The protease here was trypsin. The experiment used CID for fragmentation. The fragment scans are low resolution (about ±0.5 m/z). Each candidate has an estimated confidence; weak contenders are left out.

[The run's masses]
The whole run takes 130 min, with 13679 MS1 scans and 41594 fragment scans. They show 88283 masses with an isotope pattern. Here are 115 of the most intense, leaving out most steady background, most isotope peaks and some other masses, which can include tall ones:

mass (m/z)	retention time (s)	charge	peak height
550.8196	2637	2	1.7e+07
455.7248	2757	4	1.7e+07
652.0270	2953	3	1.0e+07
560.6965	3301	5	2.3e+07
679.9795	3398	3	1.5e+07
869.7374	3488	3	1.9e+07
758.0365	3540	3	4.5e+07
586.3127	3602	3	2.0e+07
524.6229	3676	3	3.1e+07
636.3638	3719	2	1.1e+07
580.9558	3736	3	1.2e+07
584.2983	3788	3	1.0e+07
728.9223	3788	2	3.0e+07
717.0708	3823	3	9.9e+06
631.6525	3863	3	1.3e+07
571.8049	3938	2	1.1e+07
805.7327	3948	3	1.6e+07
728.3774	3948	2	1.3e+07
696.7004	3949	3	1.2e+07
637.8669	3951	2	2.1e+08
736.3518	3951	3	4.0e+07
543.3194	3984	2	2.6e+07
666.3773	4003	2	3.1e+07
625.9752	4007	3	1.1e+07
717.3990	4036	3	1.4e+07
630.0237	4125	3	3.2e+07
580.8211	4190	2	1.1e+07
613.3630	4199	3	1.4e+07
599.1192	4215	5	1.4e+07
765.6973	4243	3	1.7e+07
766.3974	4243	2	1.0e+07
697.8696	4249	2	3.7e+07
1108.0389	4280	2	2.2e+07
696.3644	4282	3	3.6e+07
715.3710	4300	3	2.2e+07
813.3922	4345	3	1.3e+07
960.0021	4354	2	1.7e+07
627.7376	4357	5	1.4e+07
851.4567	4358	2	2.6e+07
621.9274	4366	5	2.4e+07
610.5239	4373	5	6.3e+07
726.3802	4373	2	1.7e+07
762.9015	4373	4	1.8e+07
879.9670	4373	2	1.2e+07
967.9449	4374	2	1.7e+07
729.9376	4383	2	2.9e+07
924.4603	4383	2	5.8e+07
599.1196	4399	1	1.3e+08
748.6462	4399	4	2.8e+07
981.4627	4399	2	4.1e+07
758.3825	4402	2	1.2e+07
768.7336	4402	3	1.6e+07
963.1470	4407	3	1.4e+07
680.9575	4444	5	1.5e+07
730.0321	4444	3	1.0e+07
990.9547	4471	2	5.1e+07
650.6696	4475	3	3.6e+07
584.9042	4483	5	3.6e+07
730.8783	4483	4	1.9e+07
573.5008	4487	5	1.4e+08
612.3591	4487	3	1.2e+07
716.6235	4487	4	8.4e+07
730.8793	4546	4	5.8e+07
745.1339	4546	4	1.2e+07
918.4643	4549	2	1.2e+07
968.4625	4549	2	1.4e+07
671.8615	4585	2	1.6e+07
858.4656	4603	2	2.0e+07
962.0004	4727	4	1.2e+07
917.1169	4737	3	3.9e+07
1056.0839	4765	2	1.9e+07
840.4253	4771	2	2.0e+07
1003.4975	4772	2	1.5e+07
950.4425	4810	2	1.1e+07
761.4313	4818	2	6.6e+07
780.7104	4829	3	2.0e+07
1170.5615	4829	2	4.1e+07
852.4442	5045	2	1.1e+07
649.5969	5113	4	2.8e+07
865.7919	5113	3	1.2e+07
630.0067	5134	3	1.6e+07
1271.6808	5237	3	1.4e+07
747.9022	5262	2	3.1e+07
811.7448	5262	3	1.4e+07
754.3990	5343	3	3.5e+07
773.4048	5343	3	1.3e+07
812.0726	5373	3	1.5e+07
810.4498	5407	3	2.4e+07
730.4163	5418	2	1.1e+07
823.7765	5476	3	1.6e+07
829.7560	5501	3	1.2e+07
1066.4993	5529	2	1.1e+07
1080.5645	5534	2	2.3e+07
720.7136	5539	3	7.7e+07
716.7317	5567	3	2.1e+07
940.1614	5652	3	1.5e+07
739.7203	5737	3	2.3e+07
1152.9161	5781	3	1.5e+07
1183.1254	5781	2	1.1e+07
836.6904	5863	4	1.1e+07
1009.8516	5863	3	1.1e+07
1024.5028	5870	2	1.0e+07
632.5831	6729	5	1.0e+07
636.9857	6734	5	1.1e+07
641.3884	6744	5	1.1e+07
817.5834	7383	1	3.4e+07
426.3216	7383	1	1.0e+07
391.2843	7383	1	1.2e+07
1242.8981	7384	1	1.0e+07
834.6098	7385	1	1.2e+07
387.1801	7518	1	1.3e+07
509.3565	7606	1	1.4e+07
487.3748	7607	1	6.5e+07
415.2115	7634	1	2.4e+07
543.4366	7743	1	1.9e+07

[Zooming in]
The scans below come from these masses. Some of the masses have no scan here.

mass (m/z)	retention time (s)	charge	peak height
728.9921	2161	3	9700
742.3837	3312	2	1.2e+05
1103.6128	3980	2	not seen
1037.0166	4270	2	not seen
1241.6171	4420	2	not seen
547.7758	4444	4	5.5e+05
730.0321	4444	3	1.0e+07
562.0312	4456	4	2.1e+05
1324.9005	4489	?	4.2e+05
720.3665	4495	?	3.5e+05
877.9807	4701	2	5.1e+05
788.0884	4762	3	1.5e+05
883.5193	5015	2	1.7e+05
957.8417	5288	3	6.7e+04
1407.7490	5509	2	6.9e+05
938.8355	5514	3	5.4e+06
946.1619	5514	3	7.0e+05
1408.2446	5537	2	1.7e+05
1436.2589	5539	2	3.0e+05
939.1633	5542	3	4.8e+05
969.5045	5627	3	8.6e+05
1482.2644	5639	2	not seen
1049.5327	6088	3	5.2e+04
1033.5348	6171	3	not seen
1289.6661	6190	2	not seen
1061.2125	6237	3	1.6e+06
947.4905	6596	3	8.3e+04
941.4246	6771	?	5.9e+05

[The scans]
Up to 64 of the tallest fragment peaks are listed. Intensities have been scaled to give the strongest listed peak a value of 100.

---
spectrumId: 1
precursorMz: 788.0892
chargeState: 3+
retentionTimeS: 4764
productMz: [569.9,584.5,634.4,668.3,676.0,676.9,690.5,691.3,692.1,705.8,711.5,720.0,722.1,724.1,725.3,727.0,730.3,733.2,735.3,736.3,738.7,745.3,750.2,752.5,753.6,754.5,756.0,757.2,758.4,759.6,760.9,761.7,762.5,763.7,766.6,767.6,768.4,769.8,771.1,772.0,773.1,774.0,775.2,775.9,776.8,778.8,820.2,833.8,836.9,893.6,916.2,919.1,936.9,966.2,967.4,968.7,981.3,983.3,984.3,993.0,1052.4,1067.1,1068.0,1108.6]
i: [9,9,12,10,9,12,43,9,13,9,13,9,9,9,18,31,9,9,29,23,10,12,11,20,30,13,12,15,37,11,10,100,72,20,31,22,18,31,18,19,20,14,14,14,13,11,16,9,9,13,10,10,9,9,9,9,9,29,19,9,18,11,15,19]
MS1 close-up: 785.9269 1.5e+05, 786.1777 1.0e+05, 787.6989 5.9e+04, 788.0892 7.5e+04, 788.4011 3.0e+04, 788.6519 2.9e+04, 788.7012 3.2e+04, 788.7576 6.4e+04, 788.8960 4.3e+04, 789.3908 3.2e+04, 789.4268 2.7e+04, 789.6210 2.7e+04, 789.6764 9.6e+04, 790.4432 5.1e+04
Fragment ions:
y8+: 983.3
y11++ +QQL: 676.9
b10++: 569.9
b12++ +QL: 690.5
b13++ +Y: 772.0
b15++ +QD: 893.6
b19++ or y19-H2O++: 1108.6
y8+ isotope: 984.3
Shortlist:
* KLLVDSQLLQQLYQDSDDLK - 99%

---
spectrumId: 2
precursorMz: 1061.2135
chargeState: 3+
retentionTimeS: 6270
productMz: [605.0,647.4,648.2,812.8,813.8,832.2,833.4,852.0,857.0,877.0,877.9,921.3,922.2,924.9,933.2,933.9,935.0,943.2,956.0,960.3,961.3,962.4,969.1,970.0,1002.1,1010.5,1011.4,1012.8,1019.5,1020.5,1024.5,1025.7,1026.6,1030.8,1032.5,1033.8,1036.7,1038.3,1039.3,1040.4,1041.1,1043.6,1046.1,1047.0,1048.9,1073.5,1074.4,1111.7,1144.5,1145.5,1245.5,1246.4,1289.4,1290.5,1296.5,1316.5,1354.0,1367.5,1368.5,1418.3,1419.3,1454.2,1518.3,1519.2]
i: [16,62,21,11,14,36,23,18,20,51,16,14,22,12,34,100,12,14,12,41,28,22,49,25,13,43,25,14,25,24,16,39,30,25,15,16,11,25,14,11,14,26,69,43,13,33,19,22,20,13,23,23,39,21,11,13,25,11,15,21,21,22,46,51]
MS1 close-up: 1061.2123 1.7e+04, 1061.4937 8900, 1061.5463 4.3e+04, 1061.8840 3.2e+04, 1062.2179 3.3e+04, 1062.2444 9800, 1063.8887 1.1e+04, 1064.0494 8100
Fragment ions:
y5+: 605.0
y7+ +NL: 832.2
y8+ +Q: 960.3
y9+ +L: 1073.5
y10+ +A: 1144.5
y11+ +T: 1245.5
y12+ +A: 1316.5
b8+: 1025.7
b10+ +DR: 1296.5
b11+ +A: 1367.5
b13++ +QE: 812.8
b14++ +Q: 877.0
b15++ +L: 933.9
b16++ +A: 969.1
b17++ +T: 1019.5
b19++ +AL: 1111.7
b22++ +QNL: 1289.4
b23++ +E: 1354.0
b24++ +E: 1418.3
b26++ +AE: 1518.3
b17-H2O++: 1010.5
b18-H2O++: 1046.1
y17++ or y8-NH3+: 943.2
y7+ isotope: 833.4
y8+ isotope: 961.3
b8+ isotope: 1026.6
y9+ isotope: 1074.4
y10+ isotope: 1145.5
y11+ isotope: 1246.4
Shortlist:
* [+57.0215]-IQLLEEELDRAQEQLATALQNLEEAEK - 40%
* IQLLE[+57.0215]EELDRAQEQLATALQNLEEAEK - 5%
* IQLLEE[+57.0215]ELDRAQEQLATALQNLEEAEK - 5%
* something unlisted - 50%
The peaks do not settle the modification site.

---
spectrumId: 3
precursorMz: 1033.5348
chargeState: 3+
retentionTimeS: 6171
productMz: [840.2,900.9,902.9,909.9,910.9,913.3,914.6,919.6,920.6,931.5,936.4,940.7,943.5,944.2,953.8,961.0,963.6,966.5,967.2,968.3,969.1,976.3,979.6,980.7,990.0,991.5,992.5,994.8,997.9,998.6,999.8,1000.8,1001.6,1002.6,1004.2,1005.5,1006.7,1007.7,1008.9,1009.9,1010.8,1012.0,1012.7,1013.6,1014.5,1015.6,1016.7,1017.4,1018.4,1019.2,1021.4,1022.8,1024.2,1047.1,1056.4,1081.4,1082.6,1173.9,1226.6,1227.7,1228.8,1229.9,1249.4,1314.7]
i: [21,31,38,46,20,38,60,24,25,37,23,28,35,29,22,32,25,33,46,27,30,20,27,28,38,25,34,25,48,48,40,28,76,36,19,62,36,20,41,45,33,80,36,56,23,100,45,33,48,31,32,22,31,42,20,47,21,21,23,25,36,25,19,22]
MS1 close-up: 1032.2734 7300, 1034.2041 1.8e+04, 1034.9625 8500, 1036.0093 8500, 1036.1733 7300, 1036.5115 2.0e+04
Fragment ions:
y9+: 1081.4
y9+ isotope: 1082.6
Shortlist:
* TVPPEPGAPVDFQLLTQQVIQC[+57.0215]AYDIAK - 55%
* GC[+57.0215]DPQTFLQIHGPRLAHGTTTLAFRFR with an M+1 precursor - 5%
* something unlisted - 40%
Another sequence also explains some of the peaks.

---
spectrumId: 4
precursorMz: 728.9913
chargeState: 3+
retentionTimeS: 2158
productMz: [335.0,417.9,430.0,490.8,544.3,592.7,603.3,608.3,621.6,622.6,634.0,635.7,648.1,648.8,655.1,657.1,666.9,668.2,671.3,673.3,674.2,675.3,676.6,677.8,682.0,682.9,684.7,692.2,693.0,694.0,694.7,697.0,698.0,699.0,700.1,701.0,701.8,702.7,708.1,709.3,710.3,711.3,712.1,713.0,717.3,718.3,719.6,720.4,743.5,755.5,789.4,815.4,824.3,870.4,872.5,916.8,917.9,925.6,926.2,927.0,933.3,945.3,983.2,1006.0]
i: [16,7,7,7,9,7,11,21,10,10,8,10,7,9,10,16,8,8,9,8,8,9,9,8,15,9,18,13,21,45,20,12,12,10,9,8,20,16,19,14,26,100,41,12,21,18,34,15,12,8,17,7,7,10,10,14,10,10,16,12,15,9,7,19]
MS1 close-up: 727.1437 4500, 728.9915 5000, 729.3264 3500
Fragment ions:
y2+ +C[+57.0215]R: 335.0
y4+ +C[+57.0215]I: 608.3
y7+ +C[+57.0215]NT: 983.2
y16++: 933.3
b8+: 872.5
b10++ +SQ: 544.3
b12++ +DC[+57.0215]: 682.0
b14++ +NT: 789.4
b16++ +C[+57.0215]I: 926.2
b11-H2O++: 592.7
b17++ or y17-H2O++: 1006.0
Shortlist:
* RYPPGTSLSQDC[+57.0215]NTC[+57.0215]IC[+57.0215]R - 99%

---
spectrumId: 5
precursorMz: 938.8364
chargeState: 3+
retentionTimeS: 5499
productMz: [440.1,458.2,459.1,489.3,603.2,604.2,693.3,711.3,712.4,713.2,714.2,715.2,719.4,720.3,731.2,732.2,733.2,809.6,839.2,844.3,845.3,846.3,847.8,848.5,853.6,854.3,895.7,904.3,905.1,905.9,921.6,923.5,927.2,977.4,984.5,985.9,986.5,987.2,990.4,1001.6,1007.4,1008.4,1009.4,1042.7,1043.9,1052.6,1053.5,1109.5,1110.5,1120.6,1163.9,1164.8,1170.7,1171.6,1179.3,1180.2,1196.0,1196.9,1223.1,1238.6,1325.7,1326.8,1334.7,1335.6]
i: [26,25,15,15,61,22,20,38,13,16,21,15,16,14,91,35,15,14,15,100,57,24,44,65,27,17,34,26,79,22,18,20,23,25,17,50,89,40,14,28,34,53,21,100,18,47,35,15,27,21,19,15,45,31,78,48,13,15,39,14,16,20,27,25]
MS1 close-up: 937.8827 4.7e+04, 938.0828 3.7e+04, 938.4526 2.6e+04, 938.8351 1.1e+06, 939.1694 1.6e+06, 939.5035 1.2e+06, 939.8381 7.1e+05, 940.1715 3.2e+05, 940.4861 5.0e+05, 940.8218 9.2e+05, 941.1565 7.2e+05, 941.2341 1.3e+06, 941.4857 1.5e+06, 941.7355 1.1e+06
Fragment ions:
y4+: 489.3
y5+ +N: 603.2
y6+ +Q: 731.2
y7+ +L: 844.3
y8+ +Y: 1007.4
y9+ +L: 1120.6
y14++: 853.6
y18++: 1052.6
y21++ +PGV: 1179.3
y22++ +S: 1223.1
b5+: 458.2
b8+ +PGV: 711.3
b12+: 1109.5
b15++ +SQL: 719.4
b17++ +QE: 847.8
b18++ +L: 904.3
b19++ +Y: 986.5
b20++ +L: 1042.7
b22++ +QN: 1163.9
b25++ +NDL: 1334.7
y6-H2O+: 713.2
y6-NH3+: 714.2
y8-NH3+: 990.4
b5-H2O+: 440.1
b8-H2O+: 693.3
b25-H2O++: 1325.7
y5+ isotope: 604.2
b8+ isotope: 712.4
y6+ isotope: 732.2
y7+ isotope: 845.3
Shortlist:
* LGSLSPGVLDGLSQLQELYLQNNDLK - 90%

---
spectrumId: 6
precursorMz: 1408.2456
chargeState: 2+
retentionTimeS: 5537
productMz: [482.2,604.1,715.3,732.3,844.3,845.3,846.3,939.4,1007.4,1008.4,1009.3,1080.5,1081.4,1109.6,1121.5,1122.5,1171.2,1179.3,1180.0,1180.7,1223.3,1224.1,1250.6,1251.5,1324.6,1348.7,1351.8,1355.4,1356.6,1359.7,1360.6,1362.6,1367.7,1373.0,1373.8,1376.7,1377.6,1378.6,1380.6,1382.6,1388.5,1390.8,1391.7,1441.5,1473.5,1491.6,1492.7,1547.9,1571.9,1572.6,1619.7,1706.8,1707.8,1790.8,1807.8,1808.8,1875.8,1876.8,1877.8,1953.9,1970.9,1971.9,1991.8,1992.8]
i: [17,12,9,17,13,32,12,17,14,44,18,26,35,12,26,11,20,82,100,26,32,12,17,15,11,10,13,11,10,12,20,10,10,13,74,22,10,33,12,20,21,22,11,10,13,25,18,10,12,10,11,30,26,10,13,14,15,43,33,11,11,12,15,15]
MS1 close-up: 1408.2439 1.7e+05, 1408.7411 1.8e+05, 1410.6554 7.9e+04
Fragment ions:
y5+: 604.1
y6+ +Q: 732.3
y7+ +L: 845.3
y8+ +Y: 1008.4
y9+ +L: 1121.5
y10+ +E: 1250.6
y11+ +Q: 1378.6
y12+ +L: 1491.6
y13+ +Q: 1619.7
y14+ +S: 1706.8
y16+ +GL: 1876.8
y17+ +D: 1991.8
y21++: 1180.0
y22++ +S: 1223.3
y25++ +GSL: 1351.8
b10+: 939.4
b12+ +GL: 1109.6
b14+ +SQ: 1324.6
b18+: 1807.8
b19+ +Y: 1970.9
y6-NH3+: 715.3
y11-H2O+: 1360.6
b16-H2O+: 1547.9
b18-NH3+: 1790.8
b19-NH3+: 1953.9
y7+ isotope: 846.3
y8+ isotope: 1009.3
y9+ isotope: 1122.5
y10+ isotope: 1251.5
y12+ isotope: 1492.7
y14+ isotope: 1707.8
b18+ isotope: 1808.8
y16+ isotope: 1877.8
b19+ isotope: 1971.9
y17+ isotope: 1992.8
Shortlist:
* LGSLSPGVLDGLSQLQELYLQNN[+0.9840]DLK - 50%
* LGSLSPGVLDGLSQLQELYLQN[+0.9840]NDLK - 40%
* LGSLSPGVLDGLSQLQELYLQ[+0.9840]NNDLK - 5%
The peaks do not settle the modification site.

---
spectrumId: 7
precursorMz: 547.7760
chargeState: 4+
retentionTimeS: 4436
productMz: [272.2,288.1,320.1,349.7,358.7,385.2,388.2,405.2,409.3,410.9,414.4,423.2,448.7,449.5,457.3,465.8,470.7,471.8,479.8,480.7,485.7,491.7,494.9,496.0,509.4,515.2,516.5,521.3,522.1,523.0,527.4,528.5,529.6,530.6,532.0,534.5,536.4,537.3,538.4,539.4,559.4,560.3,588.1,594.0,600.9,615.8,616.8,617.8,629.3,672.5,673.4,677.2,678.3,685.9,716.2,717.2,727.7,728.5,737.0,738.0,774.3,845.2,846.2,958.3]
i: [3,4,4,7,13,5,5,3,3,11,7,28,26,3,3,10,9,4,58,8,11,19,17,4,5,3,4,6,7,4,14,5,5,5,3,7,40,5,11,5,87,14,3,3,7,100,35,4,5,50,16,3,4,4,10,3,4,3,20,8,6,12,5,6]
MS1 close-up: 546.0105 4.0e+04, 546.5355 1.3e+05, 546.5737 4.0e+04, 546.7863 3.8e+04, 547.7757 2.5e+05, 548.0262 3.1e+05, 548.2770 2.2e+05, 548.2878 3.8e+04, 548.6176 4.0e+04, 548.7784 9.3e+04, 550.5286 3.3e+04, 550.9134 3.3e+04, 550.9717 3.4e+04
Fragment ions:
y8++: 494.9
y9++ +E: 559.4
y10++ +I: 615.8
y11++ +L: 672.5
y11+++: 448.7
y12++ +E: 737.0
y12+++: 491.7
b7+: 716.2
b7++: 358.7
b8+ +E: 845.2
b8++: 423.2
b9+ +L: 958.3
b9++: 479.8
b10++ +I: 536.4
b11++ +E: 600.9
b9-H2O++: 470.7
b10-H2O++: 527.4
b7+ isotope: 717.2
b8+ isotope: 846.2
Shortlist:
* GHYTEGAELIENVMDVVRR - 99%

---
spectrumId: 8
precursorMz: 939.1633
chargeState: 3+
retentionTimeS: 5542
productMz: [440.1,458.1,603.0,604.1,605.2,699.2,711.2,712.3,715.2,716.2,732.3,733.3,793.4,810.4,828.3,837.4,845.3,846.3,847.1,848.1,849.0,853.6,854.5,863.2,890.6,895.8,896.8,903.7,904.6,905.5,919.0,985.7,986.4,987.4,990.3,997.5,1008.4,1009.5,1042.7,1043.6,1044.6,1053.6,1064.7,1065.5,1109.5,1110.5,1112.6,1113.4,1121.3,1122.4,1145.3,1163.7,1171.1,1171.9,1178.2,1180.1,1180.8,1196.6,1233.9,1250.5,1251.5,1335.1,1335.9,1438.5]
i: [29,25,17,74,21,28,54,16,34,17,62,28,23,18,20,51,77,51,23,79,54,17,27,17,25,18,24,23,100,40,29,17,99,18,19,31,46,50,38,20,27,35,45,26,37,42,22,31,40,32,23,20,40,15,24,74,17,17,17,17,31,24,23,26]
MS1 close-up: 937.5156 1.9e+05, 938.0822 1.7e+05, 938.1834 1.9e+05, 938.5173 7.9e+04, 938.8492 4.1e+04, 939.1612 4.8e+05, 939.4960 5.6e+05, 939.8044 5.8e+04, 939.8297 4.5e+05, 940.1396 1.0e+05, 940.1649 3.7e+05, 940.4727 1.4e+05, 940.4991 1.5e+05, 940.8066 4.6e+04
Relative to scan 5, the neutral mass is about 0.98 Da heavier. Shared peaks include scan 5's b12+, b17++, b18++, b19++, b20++, b22++, b25++ and y14++.
Fragment ions:
y5+: 604.1
y6+ +Q: 732.3
y7+ +L: 845.3
y8+ +Y: 1008.4
y10+ +EL: 1250.5
y13++ +QLQ: 810.4
y14++ +S: 853.6
y21++: 1180.1
b5+: 458.1
b8+ +PGV: 711.2
b12+: 1109.5
b13+ +S: 1196.6
b17++: 848.1
b18++ +L: 904.6
b19++ +Y: 986.4
b20++ +L: 1042.7
b22++ +QN: 1163.7
b25++ +N[+0.9840]DL: 1335.1
y7-NH3+: 828.3
y8-H2O+: 990.3
b5-H2O+: 440.1
y5+ isotope: 605.2
b8+ isotope: 712.3
y6+ isotope: 733.3
y7+ isotope: 846.3
Shortlist:
* LGSLSPGVLDGLSQLQELYLQNN[+0.9840]DLK - 50%
* LGSLSPGVLDGLSQLQELYLQN[+0.9840]NDLK - 25%
* LGSLSPGVLDGLSQLQELYLQ[+0.9840]NNDLK - 5%
* something unlisted - 20%
The peaks do not settle the modification site.

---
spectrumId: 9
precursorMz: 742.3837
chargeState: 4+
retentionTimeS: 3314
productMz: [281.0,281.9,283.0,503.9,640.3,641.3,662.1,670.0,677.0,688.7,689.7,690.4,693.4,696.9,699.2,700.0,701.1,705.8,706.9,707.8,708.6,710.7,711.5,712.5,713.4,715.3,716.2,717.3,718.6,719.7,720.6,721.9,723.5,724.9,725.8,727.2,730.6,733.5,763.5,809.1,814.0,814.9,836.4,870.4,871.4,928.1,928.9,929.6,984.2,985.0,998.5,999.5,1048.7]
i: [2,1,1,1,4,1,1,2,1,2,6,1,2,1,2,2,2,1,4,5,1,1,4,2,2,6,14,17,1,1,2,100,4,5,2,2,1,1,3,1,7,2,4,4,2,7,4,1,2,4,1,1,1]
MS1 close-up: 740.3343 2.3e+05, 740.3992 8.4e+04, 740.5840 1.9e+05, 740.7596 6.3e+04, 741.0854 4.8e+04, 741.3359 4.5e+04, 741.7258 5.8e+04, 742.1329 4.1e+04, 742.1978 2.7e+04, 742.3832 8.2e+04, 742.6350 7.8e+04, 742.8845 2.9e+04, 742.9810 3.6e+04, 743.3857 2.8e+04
Fragment ions:
b15++: 870.4
a6+: 716.2
Shortlist:
* SC[+57.0215]VLKRPRNEALAEDDLLSQYSSVSK with an M+1 precursor - 55%
* something unlisted - 45%

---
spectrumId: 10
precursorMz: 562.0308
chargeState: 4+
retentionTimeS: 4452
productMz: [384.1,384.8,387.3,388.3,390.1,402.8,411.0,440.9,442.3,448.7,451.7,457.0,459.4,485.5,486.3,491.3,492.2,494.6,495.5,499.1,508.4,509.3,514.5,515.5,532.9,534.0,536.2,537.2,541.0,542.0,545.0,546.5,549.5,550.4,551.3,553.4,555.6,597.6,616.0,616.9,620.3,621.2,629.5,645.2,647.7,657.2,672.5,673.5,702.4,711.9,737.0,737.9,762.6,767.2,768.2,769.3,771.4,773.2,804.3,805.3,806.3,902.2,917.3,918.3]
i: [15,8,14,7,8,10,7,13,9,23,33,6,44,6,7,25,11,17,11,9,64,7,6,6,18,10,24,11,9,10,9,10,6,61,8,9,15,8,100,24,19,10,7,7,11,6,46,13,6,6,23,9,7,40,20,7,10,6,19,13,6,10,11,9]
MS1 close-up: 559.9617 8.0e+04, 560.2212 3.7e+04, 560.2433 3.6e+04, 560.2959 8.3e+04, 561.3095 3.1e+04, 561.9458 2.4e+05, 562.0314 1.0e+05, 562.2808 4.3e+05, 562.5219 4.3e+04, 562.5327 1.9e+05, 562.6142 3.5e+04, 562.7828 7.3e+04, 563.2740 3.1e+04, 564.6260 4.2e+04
Fragment ions:
y10++: 616.0
y11++ +L: 672.5
y12++ +E: 737.0
b5+: 645.2
b6+ +G: 702.4
b7+ +A: 773.2
b8++ +E: 451.7
b9++ +L: 508.4
b11++ +IE: 629.5
a3+ or b7++: 387.3
Shortlist:
* [+57.0215]-GHYTEGAELIENVMDVVRR - 20%
* GH[+57.0215]YTEGAELIENVMDVVRR - 10%
* GHYTE[+57.0215]GAELIENVMDVVRR - 5%
* something unlisted - 65%
The peaks do not settle the modification site.

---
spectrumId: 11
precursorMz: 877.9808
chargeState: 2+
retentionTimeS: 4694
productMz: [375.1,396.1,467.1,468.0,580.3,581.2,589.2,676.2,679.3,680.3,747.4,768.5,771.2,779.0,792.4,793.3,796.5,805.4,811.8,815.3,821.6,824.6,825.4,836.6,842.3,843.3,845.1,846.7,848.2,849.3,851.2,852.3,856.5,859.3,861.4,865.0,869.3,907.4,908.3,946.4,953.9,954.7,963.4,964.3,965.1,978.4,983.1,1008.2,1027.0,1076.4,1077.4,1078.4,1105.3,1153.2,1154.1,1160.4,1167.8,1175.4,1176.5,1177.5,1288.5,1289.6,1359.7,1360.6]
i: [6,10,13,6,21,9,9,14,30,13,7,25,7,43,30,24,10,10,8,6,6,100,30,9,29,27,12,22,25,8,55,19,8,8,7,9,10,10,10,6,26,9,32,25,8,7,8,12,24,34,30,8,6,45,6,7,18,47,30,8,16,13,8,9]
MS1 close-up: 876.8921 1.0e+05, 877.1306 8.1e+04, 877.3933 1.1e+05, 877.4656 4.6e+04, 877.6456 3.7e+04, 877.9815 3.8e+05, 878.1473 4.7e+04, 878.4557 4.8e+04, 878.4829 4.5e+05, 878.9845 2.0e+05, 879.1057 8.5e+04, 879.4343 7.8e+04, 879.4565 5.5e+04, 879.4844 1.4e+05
Fragment ions:
y3+ +ISR: 375.1
y7+: 747.4
y12+: 1288.5
y13+ +A: 1359.7
b4+: 396.1
b5+ +A: 467.1
precursor-H2O++: 869.3
y12+ isotope: 1289.6
Shortlist:
* GPLKAGEQRAGSEVISR - 90%

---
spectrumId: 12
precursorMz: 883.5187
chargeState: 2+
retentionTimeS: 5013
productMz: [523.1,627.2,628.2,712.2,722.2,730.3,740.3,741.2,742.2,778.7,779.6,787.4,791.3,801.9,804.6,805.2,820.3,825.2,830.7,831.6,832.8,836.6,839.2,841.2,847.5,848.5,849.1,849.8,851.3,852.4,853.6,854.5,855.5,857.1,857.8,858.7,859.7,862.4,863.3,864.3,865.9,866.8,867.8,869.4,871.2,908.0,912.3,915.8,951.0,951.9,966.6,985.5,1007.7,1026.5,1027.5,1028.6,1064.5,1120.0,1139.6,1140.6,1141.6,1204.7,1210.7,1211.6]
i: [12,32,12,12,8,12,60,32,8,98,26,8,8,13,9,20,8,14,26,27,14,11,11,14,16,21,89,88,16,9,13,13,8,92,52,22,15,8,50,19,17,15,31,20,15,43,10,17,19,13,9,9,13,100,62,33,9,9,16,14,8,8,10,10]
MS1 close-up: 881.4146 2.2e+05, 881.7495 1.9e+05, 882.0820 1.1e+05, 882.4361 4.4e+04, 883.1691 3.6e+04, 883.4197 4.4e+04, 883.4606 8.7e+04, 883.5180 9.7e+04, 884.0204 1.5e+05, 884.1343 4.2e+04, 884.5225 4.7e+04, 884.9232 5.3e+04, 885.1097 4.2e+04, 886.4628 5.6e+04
Fragment ions:
y10+: 1026.5
y11+ +I: 1139.6
y12+ +A: 1210.7
b6+: 627.2
b7+ +I: 740.3
b7-H2O+: 722.2
b8-NH3+: 820.3
a7+ or y7-NH3+: 712.2
b6+ isotope: 628.2
b7+ isotope: 741.2
y10+ isotope: 1027.5
y11+ isotope: 1140.6
y12+ isotope: 1211.6
Shortlist:
* IEIAEAIPAEGLVSILK - 90%

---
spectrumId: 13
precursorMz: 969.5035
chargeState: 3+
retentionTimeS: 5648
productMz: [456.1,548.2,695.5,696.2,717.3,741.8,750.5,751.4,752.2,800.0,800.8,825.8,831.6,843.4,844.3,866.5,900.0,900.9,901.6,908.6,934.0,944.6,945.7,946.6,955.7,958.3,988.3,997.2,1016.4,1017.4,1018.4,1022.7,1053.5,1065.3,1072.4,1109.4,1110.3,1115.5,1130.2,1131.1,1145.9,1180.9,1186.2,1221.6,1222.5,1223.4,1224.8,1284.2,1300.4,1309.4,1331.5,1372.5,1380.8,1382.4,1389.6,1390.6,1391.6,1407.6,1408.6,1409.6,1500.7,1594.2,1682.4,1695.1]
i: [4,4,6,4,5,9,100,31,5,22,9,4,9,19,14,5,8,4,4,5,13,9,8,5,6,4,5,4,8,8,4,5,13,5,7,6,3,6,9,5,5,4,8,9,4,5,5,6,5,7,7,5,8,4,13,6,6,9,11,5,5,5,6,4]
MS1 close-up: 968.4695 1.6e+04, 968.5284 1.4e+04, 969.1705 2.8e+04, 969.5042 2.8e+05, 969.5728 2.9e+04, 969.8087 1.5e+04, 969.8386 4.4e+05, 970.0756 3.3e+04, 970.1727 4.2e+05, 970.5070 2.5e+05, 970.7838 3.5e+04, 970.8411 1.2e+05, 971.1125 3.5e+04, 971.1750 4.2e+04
Fragment ions:
y7+: 717.3
y8+ +N: 831.6
y10+ +GQ: 1016.4
y14++: 750.5
y15++ +V: 800.0
y16++ +S: 843.4
y17++ +L: 900.0
b11+: 1221.6
b13+ +SV: 1407.6
b26++: 1380.8
b13-H2O+: 1389.6
b13-H2O++: 695.5
y14-NH3++ or y14-H2O++: 741.8
b11+ isotope: 1222.5
b13-H2O+ isotope: 1390.6
Shortlist:
* GLYGINEDVFLSVPC[+57.0215]ILGQNGISDVVK - 90%

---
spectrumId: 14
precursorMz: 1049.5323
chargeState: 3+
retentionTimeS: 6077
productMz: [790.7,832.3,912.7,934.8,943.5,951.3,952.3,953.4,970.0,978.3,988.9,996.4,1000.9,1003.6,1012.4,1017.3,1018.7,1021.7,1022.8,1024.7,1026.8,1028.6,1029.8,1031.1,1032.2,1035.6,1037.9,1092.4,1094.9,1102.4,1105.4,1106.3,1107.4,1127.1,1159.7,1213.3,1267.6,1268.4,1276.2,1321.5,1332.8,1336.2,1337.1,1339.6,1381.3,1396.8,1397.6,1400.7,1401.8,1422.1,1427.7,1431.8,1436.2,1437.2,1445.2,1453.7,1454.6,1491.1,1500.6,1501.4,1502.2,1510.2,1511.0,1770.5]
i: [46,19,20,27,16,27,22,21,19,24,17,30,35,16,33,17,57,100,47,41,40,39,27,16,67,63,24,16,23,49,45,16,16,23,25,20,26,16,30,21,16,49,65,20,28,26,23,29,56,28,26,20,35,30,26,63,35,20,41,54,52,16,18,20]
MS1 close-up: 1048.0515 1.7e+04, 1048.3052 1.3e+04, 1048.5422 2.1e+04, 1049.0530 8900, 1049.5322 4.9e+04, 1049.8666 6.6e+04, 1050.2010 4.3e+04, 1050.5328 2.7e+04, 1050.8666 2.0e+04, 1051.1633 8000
Fragment ions:
y7+: 832.3
y18++: 1021.7
y24++: 1396.8
y25++ +L: 1453.7
b9+: 1105.4
b11+ +RA: 1332.8
b18++: 1037.9
b23++: 1336.2
b24++ +E: 1400.7
b25++ +A: 1436.2
b26++ +E: 1500.6
y17++ or y8-NH3+: 943.5
b9+ isotope: 1106.3
Shortlist:
* IQLLEEELDRAQEQLATALQNLEEAEK with a sodium ion in place of a proton (+21.982 Da) (unlocalised) - 40%
* something unlisted - 60%

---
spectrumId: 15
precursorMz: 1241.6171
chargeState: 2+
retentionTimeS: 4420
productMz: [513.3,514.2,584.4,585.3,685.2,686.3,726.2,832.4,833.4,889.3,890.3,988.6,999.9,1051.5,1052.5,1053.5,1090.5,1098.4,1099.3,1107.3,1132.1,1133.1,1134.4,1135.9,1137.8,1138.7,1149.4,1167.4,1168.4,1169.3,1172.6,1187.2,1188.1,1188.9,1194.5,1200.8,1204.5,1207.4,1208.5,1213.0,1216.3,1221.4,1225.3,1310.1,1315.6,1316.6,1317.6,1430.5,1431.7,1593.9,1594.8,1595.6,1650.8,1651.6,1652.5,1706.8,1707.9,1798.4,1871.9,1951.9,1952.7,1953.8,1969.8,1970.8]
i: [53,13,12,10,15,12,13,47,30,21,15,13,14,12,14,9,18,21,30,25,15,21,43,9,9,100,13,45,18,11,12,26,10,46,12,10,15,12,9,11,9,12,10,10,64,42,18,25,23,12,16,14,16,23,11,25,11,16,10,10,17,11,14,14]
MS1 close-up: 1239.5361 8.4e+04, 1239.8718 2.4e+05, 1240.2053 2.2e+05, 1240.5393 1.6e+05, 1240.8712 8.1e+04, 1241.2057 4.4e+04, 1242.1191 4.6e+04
Fragment ions:
y5+: 513.3
y6+ +A: 584.4
y7+ +T: 685.2
y8+ +F: 832.4
y10+ +GV: 988.6
y13+ +PET: 1315.6
y14+ +D: 1430.5
b7+: 726.2
b8+ +Y: 889.3
b9+ +Y: 1052.5
b10+ +D: 1167.4
b18+: 1969.8
b10-H2O+: 1149.4
b18-H2O+: 1951.9
b18-NH3+: 1952.7
y5+ isotope: 514.2
y8+ isotope: 833.4
b8+ isotope: 890.3
b9+ isotope: 1053.5
b10+ isotope: 1168.4
y13+ isotope: 1316.6
y14+ isotope: 1431.7
b18-NH3+ isotope: 1953.8
b18+ isotope: 1970.8
Shortlist:
* [+57.0215]-VLLNDGGYYDPETGVFTAPLAGR - 35%
* something unlisted - 65%

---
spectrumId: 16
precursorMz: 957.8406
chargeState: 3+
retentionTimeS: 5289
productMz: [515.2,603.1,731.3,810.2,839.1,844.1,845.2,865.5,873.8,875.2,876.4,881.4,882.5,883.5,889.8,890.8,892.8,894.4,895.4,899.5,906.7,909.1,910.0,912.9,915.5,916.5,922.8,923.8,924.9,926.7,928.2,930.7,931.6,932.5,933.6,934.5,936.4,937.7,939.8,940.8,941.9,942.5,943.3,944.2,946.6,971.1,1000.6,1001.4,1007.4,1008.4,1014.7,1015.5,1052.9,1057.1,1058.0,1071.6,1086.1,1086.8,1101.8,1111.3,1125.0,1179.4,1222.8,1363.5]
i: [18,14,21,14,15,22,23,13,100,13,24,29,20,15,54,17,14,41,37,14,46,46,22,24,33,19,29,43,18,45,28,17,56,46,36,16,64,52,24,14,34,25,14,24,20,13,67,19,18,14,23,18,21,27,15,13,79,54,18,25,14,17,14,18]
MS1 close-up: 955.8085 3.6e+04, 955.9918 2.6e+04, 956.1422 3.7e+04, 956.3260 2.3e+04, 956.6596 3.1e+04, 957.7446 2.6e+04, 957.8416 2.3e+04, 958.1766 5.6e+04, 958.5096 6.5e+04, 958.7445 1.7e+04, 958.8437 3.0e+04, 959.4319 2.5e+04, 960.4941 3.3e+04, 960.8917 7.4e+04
Fragment ions:
y6+: 731.3
y8+ +YL: 1007.4
y13++: 810.2
y18++: 1052.9
y21++ +PGV: 1179.4
y22++ +S: 1222.8
b5+: 515.2
b9+: 881.4
b17++: 876.4
b19++ +LY: 1014.7
b25++: 1363.5
b9+ isotope: 882.5
y8+ isotope: 1008.4
Shortlist:
* [+57.0215]-LGSLSPGVLDGLSQLQELYLQNNDLK - 40%
* something unlisted - 60%

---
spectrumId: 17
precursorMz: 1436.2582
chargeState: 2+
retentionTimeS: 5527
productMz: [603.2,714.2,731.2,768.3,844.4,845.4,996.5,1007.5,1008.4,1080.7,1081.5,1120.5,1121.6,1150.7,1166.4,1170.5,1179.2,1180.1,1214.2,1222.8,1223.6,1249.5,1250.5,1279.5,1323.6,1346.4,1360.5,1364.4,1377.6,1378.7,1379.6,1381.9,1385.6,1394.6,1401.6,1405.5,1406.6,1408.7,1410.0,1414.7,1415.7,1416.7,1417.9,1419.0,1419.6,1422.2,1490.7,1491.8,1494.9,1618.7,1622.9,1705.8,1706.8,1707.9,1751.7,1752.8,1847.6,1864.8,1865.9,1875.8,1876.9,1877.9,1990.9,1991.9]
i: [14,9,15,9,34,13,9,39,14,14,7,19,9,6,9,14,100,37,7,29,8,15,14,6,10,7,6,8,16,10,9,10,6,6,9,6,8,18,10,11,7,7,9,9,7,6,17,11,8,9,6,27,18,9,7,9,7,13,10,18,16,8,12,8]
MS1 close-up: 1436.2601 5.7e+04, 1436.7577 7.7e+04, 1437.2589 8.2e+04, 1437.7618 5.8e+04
Relative to scan 5, this peptide measures about 57.01 Da heavier. The peaks in common include scan 5's y5+, y6+, y7+, y8+, y9+, y21++ and y22++. Shifted by that mass: scan 5's b8+ to 768.3, b12+ to 1166.4.
Fragment ions:
y5+: 603.2
y6+ +Q: 731.2
y7+ +L: 844.4
y8+ +Y: 1007.5
y9+ +L: 1120.5
y10+ +E: 1249.5
y11+ +Q: 1377.6
y12+ +L: 1490.7
y13+ +Q: 1618.7
y14+ +S: 1705.8
y16+ +GL: 1875.8
y17+ +D: 1990.9
y21++: 1179.2
y22++ +S: 1222.8
b8+: 768.3
b10+ +LD: 996.5
b12+ +GL: 1166.4
b15+ +SQL: 1494.9
b16+ +Q: 1622.9
b17+ +E: 1751.7
b18+ +L: 1864.8
y6-NH3+: 714.2
y11-NH3+: 1360.5
y7+ isotope: 845.4
y8+ isotope: 1008.4
y9+ isotope: 1121.6
y10+ isotope: 1250.5
y11+ isotope: 1378.7
y12+ isotope: 1491.8
y14+ isotope: 1706.8
b17+ isotope: 1752.8
b18+ isotope: 1865.9
y16+ isotope: 1876.9
y17+ isotope: 1991.9
Shortlist:
* [+57.0215]-LGSLSPGVLDGLSQLQELYLQNNDLK - 60%
* something unlisted - 40%

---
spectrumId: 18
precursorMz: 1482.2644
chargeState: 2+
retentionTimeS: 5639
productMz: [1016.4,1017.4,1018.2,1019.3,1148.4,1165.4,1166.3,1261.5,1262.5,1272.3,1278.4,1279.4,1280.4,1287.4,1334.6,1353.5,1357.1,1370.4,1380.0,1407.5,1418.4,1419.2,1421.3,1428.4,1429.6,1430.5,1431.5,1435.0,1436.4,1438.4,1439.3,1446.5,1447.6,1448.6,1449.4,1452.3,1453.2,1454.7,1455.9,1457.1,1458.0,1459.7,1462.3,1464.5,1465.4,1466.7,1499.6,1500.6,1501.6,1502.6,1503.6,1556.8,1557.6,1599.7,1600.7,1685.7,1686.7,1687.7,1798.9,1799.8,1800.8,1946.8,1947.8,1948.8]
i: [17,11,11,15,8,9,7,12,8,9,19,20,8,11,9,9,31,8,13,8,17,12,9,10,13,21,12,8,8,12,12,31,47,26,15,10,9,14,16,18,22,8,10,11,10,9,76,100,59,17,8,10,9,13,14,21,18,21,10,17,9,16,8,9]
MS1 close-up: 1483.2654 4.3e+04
Fragment ions:
y10+: 1016.4
y14+: 1499.6
y16+ +SV: 1685.7
y17+ +L: 1798.9
b9+: 1018.2
b10+ +F: 1165.4
b11+ +L: 1278.4
b13+ +SV: 1464.5
b10-NH3+: 1148.4
b11-NH3+: 1261.5
b13-H2O+: 1446.5
b13-NH3+: 1447.6
a13+: 1436.4
y10+ isotope: 1017.4
b10+ isotope: 1166.3
b11-NH3+ isotope: 1262.5
b13-NH3+ isotope: 1448.6
b13+ isotope: 1465.4
y16+ isotope: 1686.7
Shortlist:
* [+57.0215]-GLYGINEDVFLSVPC[+57.0215]ILGQNGISDVVK - 35%
* something unlisted - 65%

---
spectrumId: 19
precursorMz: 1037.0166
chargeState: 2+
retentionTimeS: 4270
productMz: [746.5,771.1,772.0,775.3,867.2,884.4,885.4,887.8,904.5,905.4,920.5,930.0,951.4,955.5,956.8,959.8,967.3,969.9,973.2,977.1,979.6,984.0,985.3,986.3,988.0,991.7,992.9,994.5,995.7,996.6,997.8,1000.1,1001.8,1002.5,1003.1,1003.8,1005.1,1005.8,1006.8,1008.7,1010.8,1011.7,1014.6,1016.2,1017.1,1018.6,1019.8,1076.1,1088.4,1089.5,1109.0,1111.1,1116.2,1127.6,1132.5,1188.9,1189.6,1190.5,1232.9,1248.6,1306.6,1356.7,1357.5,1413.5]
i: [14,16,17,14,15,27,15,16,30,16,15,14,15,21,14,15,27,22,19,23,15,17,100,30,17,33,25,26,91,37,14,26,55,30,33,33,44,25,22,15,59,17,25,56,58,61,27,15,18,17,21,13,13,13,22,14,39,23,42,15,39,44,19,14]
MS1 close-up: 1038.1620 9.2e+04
Fragment ions:
y7+: 775.3
y8+ +E: 904.5
y11+ +TAI: 1189.6
b8+: 884.4
b8+ isotope: 885.4
y8+ isotope: 905.4
y11+ isotope: 1190.5
Shortlist:
* [+57.0215]-SPLSAEELTAIEDEGVLDK - 30%
* something unlisted - 70%

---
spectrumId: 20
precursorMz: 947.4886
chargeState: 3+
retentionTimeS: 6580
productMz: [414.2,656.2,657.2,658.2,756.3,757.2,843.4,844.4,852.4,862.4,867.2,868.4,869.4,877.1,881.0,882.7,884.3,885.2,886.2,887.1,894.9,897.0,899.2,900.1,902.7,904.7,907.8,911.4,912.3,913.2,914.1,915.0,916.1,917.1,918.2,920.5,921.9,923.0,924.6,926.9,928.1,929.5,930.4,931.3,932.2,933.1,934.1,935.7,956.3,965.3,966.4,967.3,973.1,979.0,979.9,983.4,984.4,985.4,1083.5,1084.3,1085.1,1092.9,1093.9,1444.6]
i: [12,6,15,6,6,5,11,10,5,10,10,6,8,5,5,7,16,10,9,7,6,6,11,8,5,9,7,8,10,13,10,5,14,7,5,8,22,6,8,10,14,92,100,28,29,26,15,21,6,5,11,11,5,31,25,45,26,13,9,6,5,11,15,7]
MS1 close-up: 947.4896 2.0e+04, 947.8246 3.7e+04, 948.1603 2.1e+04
Fragment ions: none made
Shortlist: unidentified

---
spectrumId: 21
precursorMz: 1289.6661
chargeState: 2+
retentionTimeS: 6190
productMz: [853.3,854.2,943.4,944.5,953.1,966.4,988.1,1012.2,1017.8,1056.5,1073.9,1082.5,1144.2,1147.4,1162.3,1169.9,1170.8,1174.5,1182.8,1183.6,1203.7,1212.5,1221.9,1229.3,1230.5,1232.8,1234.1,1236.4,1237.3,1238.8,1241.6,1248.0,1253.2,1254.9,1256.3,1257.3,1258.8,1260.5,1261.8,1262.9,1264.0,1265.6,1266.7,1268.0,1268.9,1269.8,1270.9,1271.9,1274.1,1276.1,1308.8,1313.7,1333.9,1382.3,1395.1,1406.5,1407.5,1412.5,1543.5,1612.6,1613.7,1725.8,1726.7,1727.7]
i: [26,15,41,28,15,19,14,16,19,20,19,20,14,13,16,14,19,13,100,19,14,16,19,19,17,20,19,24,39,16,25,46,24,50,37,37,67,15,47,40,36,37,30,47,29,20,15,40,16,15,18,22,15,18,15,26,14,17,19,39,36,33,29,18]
Fragment ions:
y11+: 943.4
y12+ +L: 1056.5
y15+ +NEL: 1412.5
y17+ +AE: 1612.6
y18+ +I: 1725.8
y21++ +PTV: 1012.2
y24++ +PED: 1182.8
b8+: 853.3
b9+ +I: 966.4
b8+ isotope: 854.2
y11+ isotope: 944.5
y17+ isotope: 1613.7
y18+ isotope: 1726.7
Shortlist:
* VDPEDPTVIAENELLGAAAAIEAAAK - 70%
* something unlisted - 30%

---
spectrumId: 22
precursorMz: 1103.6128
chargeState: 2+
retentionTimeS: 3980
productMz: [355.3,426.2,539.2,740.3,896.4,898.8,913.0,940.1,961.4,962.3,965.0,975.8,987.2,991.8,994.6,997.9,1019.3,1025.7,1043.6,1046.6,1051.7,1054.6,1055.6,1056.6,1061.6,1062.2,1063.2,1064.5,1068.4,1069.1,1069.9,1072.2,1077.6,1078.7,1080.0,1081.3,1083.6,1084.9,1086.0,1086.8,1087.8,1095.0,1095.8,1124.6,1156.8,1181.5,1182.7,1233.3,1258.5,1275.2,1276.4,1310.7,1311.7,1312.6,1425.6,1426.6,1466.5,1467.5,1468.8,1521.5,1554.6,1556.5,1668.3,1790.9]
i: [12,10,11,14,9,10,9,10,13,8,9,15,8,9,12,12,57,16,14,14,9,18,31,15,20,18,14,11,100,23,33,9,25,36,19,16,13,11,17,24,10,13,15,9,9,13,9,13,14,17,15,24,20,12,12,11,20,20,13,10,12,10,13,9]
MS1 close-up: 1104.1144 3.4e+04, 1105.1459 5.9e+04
Fragment ions:
y7+: 740.3
y11+: 1124.6
y12+ +G: 1181.5
y14+ +DE: 1425.6
y15+ +E: 1554.6
b3+ +[+57.0215]-LLA: 355.3
b4+ +A: 426.2
b5+ +L: 539.2
b9+: 1025.7
b10-H2O+: 1064.5
b8+ or y8+: 896.4
y13+ or b13+: 1310.7
y12+ isotope: 1182.7
y14+ isotope: 1426.6
Shortlist:
* [+57.0215]-LLAALLEDEGGNGRPLLQAAK - 75%
* something unlisted - 25%

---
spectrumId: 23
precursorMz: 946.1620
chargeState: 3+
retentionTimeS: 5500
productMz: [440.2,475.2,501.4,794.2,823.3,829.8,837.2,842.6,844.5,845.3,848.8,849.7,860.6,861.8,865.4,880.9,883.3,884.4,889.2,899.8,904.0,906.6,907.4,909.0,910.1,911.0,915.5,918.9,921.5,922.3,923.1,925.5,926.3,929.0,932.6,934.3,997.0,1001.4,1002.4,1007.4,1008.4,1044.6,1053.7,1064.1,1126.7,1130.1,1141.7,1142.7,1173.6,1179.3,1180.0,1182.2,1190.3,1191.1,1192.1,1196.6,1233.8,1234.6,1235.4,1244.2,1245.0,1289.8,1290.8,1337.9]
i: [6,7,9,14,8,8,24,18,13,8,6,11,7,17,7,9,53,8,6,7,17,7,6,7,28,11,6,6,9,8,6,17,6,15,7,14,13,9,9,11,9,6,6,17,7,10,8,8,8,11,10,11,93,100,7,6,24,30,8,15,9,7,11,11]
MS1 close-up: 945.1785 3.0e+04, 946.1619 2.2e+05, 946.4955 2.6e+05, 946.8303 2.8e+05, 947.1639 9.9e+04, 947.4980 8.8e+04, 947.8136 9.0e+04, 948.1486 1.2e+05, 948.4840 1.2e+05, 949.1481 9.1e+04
Fragment ions:
y7+: 844.5
y8+ +Y: 1007.4
y15++: 910.1
y20++: 1141.7
y21++ +P: 1190.3
y22++ +S: 1233.8
b18++: 915.5
b19++ +Y: 997.0
b20++ +L: 1053.7
b5-H2O+: 440.2
b18-H2O++: 906.6
b20-H2O++: 1044.6
y7+ isotope: 845.3
y8+ isotope: 1008.4
Shortlist:
* LGSLSPGVLDGLSQLQELYLQNNDLK with a sodium ion in place of a proton (+21.982 Da); the site is not settled - 40%
* something unlisted - 60%

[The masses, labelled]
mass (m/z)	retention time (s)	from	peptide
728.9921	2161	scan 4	RYPPGTSLSQDC[+57.0215]NTC[+57.0215]IC[+57.0215]R
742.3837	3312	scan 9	SC[+57.0215]VLKRPRNEALAEDDLLSQYSSVSK with an M+1 precursor (uncertain)
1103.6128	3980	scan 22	[+57.0215]-LLAALLEDEGGNGRPLLQAAK (uncertain)
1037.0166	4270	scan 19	[+57.0215]-SPLSAEELTAIEDEGVLDK (only a guess)
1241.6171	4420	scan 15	[+57.0215]-VLLNDGGYYDPETGVFTAPLAGR (only a guess)
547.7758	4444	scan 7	GHYTEGAELIENVMDVVRR
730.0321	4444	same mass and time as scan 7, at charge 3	GHYTEGAELIENVMDVVRR
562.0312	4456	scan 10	[+57.0215]-GHYTEGAELIENVMDVVRR (only a guess)
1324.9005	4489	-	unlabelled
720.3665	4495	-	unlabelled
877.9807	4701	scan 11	GPLKAGEQRAGSEVISR
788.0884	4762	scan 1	KLLVDSQLLQQLYQDSDDLK
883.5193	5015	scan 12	IEIAEAIPAEGLVSILK
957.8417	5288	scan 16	[+57.0215]-LGSLSPGVLDGLSQLQELYLQNNDLK (only a guess)
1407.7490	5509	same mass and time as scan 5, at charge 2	LGSLSPGVLDGLSQLQELYLQNNDLK
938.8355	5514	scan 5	LGSLSPGVLDGLSQLQELYLQNNDLK
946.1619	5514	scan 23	LGSLSPGVLDGLSQLQELYLQNNDLK and a sodium ion in place of a proton (+21.982 Da), position not fixed by the fragments (only a guess)
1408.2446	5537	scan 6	LGSLSPGVLDGLSQLQELYLQNN[+0.9840]DLK (site uncertain)
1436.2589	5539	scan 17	[+57.0215]-LGSLSPGVLDGLSQLQELYLQNNDLK (uncertain)
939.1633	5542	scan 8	LGSLSPGVLDGLSQLQELYLQNN[+0.9840]DLK (site uncertain)
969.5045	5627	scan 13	GLYGINEDVFLSVPC[+57.0215]ILGQNGISDVVK
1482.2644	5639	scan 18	[+57.0215]-GLYGINEDVFLSVPC[+57.0215]ILGQNGISDVVK (only a guess)
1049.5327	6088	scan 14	IQLLEEELDRAQEQLATALQNLEEAEK, carrying a sodium ion in place of a proton (+21.982 Da) at an undetermined site (only a guess)
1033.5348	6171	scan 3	TVPPEPGAPVDFQLLTQQVIQC[+57.0215]AYDIAK (uncertain)
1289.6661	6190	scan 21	VDPEDPTVIAENELLGAAAAIEAAAK (uncertain)
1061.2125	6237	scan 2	[+57.0215]-IQLLEEELDRAQEQLATALQNLEEAEK (only a guess)
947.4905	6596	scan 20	unlabelled
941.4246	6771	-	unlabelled